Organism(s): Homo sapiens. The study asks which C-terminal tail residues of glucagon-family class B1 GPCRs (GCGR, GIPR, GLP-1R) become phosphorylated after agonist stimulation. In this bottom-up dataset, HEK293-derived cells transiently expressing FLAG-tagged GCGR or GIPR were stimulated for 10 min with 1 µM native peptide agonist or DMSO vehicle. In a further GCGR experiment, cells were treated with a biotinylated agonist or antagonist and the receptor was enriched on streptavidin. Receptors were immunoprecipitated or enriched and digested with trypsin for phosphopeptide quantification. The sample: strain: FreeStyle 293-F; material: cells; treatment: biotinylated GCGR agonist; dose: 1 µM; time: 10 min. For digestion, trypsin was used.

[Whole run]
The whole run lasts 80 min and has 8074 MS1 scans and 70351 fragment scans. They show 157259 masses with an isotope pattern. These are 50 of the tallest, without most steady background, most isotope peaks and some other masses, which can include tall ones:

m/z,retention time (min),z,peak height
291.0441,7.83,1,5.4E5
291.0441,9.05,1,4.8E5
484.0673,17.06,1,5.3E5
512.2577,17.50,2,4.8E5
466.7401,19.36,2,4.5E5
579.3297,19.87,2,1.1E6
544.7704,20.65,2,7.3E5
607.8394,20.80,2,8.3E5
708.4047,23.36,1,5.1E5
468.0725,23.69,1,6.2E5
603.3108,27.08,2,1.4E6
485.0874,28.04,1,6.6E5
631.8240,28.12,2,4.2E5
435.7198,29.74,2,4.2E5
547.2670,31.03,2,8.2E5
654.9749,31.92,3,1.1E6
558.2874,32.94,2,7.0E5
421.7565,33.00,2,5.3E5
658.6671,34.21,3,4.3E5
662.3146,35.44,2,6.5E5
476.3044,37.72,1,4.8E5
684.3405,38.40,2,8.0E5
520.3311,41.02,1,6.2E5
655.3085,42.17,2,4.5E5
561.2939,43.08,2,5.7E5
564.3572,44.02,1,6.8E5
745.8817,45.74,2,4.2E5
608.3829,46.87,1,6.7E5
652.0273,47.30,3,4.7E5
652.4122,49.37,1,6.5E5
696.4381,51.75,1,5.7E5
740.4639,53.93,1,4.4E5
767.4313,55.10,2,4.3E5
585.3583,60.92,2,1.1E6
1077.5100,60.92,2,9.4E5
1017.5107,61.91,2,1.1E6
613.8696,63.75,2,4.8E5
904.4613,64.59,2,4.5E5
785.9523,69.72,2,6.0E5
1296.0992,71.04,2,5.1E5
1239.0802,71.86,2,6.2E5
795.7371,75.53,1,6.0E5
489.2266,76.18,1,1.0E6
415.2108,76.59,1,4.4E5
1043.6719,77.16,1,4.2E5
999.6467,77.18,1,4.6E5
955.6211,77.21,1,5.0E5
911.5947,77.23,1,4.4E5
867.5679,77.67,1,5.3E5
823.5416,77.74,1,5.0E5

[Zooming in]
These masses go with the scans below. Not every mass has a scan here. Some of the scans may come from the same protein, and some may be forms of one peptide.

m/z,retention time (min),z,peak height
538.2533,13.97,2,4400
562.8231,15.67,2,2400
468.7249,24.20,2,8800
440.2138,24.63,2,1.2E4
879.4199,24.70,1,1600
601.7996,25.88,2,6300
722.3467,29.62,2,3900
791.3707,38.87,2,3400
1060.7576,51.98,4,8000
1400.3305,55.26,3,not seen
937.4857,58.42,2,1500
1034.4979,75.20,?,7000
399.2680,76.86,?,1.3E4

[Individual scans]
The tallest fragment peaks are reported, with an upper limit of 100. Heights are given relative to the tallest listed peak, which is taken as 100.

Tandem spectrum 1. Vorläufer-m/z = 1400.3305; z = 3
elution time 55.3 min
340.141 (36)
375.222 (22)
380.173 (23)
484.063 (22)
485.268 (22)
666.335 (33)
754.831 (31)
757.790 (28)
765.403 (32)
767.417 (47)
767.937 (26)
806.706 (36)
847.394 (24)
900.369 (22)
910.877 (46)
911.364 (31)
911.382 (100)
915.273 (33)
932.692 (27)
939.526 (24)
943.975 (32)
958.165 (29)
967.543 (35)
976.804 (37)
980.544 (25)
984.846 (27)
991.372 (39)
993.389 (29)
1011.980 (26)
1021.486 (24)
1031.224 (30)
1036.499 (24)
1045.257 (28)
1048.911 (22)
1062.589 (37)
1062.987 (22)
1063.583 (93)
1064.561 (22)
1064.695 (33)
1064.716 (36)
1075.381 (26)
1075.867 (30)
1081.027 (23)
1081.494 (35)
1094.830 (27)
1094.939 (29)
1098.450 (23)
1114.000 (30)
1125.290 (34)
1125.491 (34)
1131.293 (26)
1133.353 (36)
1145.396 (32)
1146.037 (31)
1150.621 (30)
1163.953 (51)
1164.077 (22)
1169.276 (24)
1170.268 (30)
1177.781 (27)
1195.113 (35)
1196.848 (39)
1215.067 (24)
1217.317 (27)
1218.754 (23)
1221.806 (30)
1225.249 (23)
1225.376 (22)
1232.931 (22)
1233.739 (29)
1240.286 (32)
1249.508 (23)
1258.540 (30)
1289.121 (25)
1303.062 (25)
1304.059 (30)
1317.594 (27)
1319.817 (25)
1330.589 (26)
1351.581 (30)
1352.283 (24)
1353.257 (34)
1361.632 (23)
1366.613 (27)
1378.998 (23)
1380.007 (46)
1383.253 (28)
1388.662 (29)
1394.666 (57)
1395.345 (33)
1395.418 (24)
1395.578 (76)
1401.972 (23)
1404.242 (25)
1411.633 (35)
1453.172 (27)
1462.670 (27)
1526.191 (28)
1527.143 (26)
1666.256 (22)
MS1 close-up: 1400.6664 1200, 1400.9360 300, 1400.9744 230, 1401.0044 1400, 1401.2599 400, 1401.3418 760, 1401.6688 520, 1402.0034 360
Peak identities:
y(3) 375.222
b(5) 485.268
y(5) 666.335
y(6) 765.403
b(10) 939.526
b(21)-H2O++ 1011.980
y(18)++ 1036.499
y(9) 1062.589
b(24)++ 1215.067
precursor-CH4SO+++ 1378.998
precursor-NH3+++ 1394.666
b(29)-NH3++ 1453.172
y(31)++ 1666.256
Hits: {"TAQALAQLAAQHSQSGSTTTSSWDM[Oxidation]GSTTQSPSLVQYDLK": "uncertain, 60%", "something else": "uncertain, 40%"}
Protein: Ubiquitin-associated protein 2-like (UBAP2L, Q14157), if the peptide is right

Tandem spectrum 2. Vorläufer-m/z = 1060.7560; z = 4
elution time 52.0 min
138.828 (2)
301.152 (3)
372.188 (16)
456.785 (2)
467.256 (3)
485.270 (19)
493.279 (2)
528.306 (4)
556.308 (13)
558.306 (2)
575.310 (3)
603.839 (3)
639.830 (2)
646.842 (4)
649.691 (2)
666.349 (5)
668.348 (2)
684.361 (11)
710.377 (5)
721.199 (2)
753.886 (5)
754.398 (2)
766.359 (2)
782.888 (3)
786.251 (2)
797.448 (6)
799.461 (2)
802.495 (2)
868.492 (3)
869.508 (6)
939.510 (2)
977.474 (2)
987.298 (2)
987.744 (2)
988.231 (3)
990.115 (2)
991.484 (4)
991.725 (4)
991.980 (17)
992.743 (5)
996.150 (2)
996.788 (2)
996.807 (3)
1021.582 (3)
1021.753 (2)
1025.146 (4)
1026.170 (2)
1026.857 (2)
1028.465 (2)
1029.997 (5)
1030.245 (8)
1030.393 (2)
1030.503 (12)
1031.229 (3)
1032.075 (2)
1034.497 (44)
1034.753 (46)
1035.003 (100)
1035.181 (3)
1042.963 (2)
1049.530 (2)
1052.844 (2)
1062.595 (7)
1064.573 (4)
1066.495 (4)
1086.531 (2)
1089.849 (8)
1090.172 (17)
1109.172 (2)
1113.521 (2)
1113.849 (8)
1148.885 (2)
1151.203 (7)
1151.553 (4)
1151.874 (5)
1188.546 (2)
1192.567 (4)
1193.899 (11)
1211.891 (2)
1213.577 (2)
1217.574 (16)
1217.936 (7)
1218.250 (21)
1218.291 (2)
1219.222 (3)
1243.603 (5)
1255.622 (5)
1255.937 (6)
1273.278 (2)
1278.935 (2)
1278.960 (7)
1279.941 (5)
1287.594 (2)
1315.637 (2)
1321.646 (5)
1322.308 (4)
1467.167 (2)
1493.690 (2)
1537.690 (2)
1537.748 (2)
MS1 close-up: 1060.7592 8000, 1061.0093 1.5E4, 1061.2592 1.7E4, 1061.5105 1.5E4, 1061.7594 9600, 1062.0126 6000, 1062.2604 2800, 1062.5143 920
Peak identities: -
Hits: none found

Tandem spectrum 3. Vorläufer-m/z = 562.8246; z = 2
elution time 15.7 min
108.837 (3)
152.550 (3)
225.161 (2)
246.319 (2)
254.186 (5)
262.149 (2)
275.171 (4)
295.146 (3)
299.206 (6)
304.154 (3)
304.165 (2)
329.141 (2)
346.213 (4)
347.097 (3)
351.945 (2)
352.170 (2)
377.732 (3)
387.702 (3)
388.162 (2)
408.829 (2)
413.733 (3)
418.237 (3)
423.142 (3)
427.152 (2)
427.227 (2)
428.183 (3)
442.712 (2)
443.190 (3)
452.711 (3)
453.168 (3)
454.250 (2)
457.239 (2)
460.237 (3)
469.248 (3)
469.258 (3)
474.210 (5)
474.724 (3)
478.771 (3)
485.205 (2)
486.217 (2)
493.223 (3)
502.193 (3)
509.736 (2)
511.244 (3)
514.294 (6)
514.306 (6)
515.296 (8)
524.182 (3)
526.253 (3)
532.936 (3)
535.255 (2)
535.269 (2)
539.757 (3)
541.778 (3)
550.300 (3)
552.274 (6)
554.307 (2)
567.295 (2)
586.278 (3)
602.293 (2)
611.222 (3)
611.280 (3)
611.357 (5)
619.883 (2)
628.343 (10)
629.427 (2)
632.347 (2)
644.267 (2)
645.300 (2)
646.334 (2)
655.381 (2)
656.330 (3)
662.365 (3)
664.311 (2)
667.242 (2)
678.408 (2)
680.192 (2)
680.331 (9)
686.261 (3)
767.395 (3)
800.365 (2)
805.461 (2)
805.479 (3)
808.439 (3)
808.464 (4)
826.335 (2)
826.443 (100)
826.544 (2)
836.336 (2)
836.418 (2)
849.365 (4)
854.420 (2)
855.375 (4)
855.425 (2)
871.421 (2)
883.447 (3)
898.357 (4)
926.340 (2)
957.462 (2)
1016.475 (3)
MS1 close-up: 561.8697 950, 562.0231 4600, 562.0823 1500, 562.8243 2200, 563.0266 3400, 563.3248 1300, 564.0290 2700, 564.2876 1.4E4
Peak identities:
y(2) 275.171
b(2) 299.206
y(3) 346.213
y(9)-NH3++ 469.258
y(5) 514.294
PTNPAA internal 552.274
precursor-NH3++ 554.307
b(5) 611.357
y(6) 628.343
y(8)-H2O 808.439
y(8) 826.443
Hits: {"[Carbamidomethyl]-LKPTNPAAQK": "outside chance, 25%", "something else": "favoured, 75%"}
Protein: Nuclear pore complex protein Nup98-Nup96 (NUP98, P52948), if the peptide is right

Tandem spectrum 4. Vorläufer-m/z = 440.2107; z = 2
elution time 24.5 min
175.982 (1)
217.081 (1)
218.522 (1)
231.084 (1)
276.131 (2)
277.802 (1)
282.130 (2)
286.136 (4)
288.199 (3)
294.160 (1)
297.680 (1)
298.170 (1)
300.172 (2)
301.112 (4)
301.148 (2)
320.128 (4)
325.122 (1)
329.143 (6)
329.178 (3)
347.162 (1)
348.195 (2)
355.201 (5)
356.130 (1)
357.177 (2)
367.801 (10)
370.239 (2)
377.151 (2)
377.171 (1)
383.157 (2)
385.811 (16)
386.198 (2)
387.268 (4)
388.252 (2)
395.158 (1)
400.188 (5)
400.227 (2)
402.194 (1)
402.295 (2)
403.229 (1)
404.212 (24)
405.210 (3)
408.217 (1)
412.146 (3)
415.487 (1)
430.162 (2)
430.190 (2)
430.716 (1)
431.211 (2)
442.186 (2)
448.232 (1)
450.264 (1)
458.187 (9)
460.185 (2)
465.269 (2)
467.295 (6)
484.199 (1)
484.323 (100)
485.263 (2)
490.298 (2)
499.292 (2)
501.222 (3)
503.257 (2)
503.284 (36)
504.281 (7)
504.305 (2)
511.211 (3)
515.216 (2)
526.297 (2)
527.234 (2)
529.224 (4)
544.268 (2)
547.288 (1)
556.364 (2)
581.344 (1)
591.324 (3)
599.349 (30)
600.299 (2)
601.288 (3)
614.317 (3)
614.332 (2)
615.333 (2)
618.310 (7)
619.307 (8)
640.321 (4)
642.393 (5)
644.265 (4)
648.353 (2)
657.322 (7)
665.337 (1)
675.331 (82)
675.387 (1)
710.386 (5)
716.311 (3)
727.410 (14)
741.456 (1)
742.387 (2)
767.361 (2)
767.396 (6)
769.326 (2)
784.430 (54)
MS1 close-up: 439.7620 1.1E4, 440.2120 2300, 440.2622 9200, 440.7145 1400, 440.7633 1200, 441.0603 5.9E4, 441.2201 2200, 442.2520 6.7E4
Peak identities:
y(6)-NH3++ 301.148
y(3)-H2O 329.178
VGEA internal 357.177
b(4) 377.151
y(4)-H2O 386.198
y(4) 404.212
precursor-H2O++ 431.211
y(5) 503.284
b(6)-H2O 515.216
y(6)-H2O 600.299
y(6)-NH3 601.288
y(6) 618.310
b(7)-H2O 644.265
y(7)-H2O 657.322
y(7) 675.331
Hits: {"GFGDVGEAK": "probable, 95%"}
Protein: Ubiquitin-associated protein 2-like (UBAP2L, Q14157)

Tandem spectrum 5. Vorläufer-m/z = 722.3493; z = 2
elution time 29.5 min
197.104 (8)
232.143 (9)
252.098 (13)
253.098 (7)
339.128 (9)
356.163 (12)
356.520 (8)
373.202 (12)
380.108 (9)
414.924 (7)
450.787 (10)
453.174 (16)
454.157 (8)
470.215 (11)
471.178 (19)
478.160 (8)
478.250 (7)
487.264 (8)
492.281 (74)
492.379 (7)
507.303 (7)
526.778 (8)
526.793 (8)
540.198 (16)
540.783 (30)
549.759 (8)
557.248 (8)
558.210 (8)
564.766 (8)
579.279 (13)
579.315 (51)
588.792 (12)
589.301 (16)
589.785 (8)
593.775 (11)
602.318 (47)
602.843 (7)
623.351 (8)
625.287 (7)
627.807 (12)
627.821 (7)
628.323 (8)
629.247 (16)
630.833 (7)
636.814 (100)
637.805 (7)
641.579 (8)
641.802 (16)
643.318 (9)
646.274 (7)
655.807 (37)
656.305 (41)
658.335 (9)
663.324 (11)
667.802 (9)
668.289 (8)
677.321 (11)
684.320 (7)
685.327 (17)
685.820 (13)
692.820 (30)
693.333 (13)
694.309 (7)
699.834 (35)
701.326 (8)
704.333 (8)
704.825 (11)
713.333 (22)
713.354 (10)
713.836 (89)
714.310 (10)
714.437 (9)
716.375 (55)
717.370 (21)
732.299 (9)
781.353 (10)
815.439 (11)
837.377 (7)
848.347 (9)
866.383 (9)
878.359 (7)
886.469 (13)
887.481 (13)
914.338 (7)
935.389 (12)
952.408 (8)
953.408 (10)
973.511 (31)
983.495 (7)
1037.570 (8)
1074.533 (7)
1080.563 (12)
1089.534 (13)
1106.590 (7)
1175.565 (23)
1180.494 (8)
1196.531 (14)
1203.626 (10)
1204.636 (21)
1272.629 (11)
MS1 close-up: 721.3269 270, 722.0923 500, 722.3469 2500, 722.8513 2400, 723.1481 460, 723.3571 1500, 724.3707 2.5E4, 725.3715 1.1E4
Peak identities:
b(2)-NH3 252.098
b(3)-NH3 339.128
b(3) 356.163
b(4)-H2O 453.174
b(4)-NH3 454.157
b(4) 471.178
y(9)-H2O++ 478.250
y(9)++ 487.264
y(4) 492.281
b(5)-H2O 540.198
b(5) 558.210
y(11)-H2O++ 579.279
y(5) 579.315
y(12)-H2O++ 627.807
b(6) 629.247
y(12)++ 636.814
precursor-H2O++ 713.333
precursor-NH3++ 713.836
y(6) 716.375
y(7) 815.439
b(8)-NH3 848.347
y(8) 886.469
b(9)-NH3 935.389
b(9) 952.408
y(9) 973.511
y(11) 1175.565
b(11) 1196.531
y(12) 1272.629
Hits: {"[Carbamidomethyl]-NPSDSAVHSPFTK": "favoured, 80%", "something else": "outside chance, 20%"}
Protein: Ubiquitin-associated protein 2-like (UBAP2L, Q14157), if the peptide is right

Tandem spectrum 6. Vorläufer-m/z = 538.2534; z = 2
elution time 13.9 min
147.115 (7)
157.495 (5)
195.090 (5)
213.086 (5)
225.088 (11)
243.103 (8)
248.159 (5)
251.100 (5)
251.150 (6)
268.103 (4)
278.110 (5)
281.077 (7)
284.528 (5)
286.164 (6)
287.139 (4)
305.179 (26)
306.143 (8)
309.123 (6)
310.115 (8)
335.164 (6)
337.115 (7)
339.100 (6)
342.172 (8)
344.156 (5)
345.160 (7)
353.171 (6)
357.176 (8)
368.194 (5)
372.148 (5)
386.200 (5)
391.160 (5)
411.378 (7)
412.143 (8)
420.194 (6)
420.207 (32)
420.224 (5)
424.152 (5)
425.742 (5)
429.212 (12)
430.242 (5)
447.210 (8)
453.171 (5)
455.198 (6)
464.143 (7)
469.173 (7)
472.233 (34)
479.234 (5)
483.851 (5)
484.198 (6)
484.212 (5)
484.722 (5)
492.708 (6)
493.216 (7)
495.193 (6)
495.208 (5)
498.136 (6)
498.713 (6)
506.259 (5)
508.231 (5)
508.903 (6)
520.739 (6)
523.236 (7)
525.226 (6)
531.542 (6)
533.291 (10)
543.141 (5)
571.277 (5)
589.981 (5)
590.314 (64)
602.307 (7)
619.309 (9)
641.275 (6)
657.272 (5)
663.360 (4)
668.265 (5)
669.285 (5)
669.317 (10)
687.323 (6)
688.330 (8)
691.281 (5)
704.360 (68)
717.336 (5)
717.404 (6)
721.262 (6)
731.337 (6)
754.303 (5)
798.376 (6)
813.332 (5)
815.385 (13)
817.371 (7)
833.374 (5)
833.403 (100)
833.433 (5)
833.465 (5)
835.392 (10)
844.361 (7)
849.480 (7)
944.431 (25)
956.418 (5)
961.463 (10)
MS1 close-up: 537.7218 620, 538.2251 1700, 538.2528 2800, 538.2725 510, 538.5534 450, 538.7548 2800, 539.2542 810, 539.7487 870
Peak identities:
y(1) 147.115
y(2) 248.159
y(3) 305.179
a(3) 344.156
b(3) 372.148
y(4) 420.207
b(4)-NH3 469.173
y(9)-H2O++ 472.233
y(5) 533.291
y(6) 590.314
y(7)-NH3 687.323
y(7) 704.360
b(7)-NH3 754.303
y(8)-H2O 815.385
y(8) 833.403
y(9)-NH3 944.431
y(9) 961.463
Hits: {"[Carbamidomethyl]-GQENGLDGTK": "probable, 90%"}
Protein: Ubiquitin-associated protein 2-like (UBAP2L, Q14157)

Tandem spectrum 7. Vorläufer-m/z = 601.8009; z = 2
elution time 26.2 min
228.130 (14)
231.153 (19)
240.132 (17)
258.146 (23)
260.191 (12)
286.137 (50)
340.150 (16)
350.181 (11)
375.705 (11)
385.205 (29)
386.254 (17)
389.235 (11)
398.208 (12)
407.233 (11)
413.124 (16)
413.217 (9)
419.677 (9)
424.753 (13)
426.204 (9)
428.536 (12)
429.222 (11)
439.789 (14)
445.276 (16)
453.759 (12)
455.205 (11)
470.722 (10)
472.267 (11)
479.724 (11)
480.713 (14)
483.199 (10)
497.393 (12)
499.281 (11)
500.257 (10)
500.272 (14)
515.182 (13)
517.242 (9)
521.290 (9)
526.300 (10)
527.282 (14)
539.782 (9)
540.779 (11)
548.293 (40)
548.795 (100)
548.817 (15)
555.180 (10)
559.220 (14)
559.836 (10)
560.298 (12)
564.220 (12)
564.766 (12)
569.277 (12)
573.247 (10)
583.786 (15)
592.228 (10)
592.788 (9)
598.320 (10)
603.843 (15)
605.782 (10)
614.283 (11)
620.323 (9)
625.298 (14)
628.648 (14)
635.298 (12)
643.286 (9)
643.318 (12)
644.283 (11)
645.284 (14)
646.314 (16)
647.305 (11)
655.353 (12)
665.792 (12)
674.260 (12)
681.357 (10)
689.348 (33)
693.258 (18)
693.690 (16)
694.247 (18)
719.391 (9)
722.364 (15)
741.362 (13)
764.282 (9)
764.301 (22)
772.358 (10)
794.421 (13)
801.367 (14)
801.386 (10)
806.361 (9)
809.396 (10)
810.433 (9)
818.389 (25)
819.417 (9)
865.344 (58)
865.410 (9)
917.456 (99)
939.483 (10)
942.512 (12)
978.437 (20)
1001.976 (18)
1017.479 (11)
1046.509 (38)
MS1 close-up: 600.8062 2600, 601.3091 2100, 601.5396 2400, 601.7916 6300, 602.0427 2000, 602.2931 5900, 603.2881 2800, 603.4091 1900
Peak identities:
a(2) 258.146
b(2) 286.137
b(3) 385.205
y(4) 445.276
y(5) 560.298
precursor-H2O++ 592.788
b(5) 643.286
y(6) 689.348
y(7)-NH3 801.367
y(7) 818.389
y(8) 917.456
y(9) 1046.509
Hits: {"[Carbamidomethyl]-VEVEEDGQLK": "probable, 85%", "something else": "outside chance, 15%"}
Protein: DnaJ homolog subfamily B member 6 (DNAJB6, O75190) (or a close relative)

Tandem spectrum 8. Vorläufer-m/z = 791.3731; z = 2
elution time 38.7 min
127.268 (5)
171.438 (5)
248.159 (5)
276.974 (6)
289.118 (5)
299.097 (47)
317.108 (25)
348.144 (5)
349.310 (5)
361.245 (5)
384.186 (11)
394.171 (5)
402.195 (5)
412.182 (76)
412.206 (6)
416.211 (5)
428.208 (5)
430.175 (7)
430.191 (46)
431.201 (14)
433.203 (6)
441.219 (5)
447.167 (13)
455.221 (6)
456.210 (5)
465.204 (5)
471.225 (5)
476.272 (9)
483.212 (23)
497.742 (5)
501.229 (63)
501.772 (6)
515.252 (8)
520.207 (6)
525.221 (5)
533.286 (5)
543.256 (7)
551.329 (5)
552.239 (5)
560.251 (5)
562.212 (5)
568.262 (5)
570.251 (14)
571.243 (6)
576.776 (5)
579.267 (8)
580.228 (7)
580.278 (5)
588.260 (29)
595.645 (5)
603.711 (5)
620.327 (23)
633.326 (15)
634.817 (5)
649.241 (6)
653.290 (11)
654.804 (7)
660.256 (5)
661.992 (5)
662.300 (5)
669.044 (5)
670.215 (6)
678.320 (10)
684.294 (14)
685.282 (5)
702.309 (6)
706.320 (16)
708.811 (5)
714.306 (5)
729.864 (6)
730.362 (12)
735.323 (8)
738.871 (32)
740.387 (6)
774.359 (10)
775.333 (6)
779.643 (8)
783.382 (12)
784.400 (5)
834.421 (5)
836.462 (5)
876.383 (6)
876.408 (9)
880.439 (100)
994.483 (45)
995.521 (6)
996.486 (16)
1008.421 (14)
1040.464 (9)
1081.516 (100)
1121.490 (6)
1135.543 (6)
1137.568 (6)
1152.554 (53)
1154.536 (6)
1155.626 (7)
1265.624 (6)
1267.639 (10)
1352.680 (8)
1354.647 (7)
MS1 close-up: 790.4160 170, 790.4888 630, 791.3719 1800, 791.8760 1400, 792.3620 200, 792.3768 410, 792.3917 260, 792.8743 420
Peak identities:
y(2) 248.159
a(3) 289.118
b(3)-H2O 299.097
b(3) 317.108
y(3) 361.245
a(4) 402.195
b(4)-H2O 412.182
b(4) 430.191
y(4) 476.272
b(5)-H2O 483.212
y(9)++ 497.742
b(5) 501.229
y(5) 533.286
y(11)-NH3++ 568.262
b(6)-H2O 570.251
y(11)++ 576.776
b(6) 588.260
y(6) 620.327
y(12)++ 633.326
b(7)-H2O 684.294
b(7)-NH3 685.282
b(7) 702.309
y(7) 783.382
y(8) 880.439
y(9) 994.483
y(10) 1081.516
y(11)-NH3 1135.543
y(11) 1152.554
y(12) 1265.624
y(13) 1352.680
Hits: {"[Carbamidomethyl]-DGSLASNPYSGDLTK": "uncertain, 60%", "D[Carbamidomethyl]GSLASNPYSGDLTK": "outside chance, 5%", "something else": "outside chance, 35%"}
Protein: Ubiquitin-associated protein 2-like (UBAP2L, Q14157), if the peptide is right

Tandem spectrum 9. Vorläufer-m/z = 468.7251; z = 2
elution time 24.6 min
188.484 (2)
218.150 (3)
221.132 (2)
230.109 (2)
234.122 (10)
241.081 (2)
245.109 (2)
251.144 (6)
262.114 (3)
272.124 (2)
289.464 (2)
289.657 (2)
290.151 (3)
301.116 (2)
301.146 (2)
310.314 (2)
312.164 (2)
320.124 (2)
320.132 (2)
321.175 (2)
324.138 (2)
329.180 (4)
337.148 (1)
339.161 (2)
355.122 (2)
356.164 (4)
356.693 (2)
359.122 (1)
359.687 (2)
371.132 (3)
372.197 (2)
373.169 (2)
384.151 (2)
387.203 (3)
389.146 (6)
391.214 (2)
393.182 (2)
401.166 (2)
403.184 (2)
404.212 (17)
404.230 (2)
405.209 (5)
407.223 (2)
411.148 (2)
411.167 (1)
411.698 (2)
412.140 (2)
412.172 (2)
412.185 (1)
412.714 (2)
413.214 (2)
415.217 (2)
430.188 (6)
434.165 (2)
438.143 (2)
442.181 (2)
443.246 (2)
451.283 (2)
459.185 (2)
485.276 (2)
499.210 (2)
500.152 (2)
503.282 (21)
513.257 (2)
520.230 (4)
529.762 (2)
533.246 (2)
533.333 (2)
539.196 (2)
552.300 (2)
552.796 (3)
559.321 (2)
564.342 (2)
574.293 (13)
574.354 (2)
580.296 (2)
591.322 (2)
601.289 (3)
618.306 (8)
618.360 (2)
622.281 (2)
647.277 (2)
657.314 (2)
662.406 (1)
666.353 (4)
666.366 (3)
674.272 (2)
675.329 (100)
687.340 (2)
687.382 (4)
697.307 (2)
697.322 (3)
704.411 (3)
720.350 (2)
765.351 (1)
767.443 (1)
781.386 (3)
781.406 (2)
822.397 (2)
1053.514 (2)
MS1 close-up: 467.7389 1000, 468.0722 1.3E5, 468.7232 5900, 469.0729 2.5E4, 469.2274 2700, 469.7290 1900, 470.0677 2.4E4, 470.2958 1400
Compared with scan 4, this peptide measures about 57.03 Da heavier. Shared peaks include that scan's y(4), y(5), y(6) and y(7).
Peak identities:
y(2) 218.150
a(2) 234.122
b(2) 262.114
GDV internal 272.124
y(6)-NH3++ 301.146
FGD internal 320.124
y(3)-H2O 329.180
DVGE internal 401.166
y(8)-NH3++ 403.184
y(4) 404.212
y(8)++ 411.698
b(4) 434.165
y(5)-H2O 485.276
y(5) 503.282
y(6)-NH3 601.289
y(6) 618.306
y(7)-H2O 657.314
y(7) 675.329
y(8) 822.397
Hits: {"[Carbamidomethyl]-GFGDVGEAK": "probable, 85%", "something else": "outside chance, 15%"}
Protein: Ubiquitin-associated protein 2-like (UBAP2L, Q14157)

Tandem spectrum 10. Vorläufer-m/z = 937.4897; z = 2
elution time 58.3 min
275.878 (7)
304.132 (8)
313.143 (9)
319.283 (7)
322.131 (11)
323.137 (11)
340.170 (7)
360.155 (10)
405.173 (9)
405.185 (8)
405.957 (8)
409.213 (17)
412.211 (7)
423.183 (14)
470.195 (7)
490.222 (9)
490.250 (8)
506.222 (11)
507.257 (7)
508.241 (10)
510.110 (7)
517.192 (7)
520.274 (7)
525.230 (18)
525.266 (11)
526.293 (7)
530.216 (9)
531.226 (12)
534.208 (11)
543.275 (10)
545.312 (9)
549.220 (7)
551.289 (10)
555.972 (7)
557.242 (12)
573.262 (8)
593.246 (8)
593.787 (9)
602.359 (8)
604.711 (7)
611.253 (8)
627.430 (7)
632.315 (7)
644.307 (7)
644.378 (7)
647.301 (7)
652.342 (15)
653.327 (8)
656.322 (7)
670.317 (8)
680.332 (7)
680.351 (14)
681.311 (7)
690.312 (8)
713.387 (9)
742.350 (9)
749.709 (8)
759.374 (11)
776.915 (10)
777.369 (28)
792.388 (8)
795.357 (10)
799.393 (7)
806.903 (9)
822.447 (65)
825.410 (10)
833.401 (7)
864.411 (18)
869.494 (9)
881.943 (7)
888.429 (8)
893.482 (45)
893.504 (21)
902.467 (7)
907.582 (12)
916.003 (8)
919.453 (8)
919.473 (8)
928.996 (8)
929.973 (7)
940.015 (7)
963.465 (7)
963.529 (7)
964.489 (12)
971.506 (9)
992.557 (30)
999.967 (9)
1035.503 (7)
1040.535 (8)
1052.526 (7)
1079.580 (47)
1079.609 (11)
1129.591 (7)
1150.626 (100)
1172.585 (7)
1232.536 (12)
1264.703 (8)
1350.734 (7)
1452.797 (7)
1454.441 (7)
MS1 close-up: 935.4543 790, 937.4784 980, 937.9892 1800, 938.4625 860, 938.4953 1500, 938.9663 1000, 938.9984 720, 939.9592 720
Peak identities:
b(3)-H2O 304.132
b(4)-H2O 405.173
y(3) 409.213
b(4) 423.183
b(5)-H2O 506.222
y(5) 551.289
b(6)-H2O 593.246
y(6) 652.342
y(16)++ 776.915
b(8)-H2O 777.369
y(8) 822.447
b(9)-H2O 864.411
y(9) 893.482
b(10)-H2O 963.465
y(10) 992.557
b(11) 1052.526
y(11) 1079.580
y(12) 1150.626
y(14) 1350.734
Hits: {"AYSTTSIASVAGLTAAAYR": "secure, 99%"}
Protein: NADH dehydrogenase [ubiquinone] 1 alpha subcomplex subunit 11 (NDUFA11, Q86Y39)

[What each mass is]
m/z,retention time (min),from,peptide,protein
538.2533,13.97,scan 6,[Carbamidomethyl]-GQENGLDGTK,UBAP2L
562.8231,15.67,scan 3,[Carbamidomethyl]-LKPTNPAAQK (only a guess),"NUP98, if the peptide is right"
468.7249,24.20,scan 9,[Carbamidomethyl]-GFGDVGEAK,UBAP2L
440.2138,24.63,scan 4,GFGDVGEAK,UBAP2L
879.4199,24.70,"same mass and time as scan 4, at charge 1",GFGDVGEAK,UBAP2L
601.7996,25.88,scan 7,[Carbamidomethyl]-VEVEEDGQLK,DNAJB6 (or a close relative)
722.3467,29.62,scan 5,[Carbamidomethyl]-NPSDSAVHSPFTK (uncertain),"UBAP2L, if the peptide is right"
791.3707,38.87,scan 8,[Carbamidomethyl]-DGSLASNPYSGDLTK (uncertain),"UBAP2L, if the peptide is right"
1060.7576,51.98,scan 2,unknown,-
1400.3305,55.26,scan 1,TAQALAQLAAQHSQSGSTTTSSWDM[Oxidation]GSTTQSPSLVQYDLK (uncertain),"UBAP2L, if the peptide is right"
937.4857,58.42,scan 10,AYSTTSIASVAGLTAAAYR,NDUFA11
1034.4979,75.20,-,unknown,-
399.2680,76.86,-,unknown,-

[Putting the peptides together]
- Scans 4, 6 and 9: 2 peptides of Ubiquitin-associated protein 2-like (UBAP2L, Q14157). These scans cover residues 152-161 and 345-353 of its 1087 residues. Scans 1, 5 and 8 may belong here too.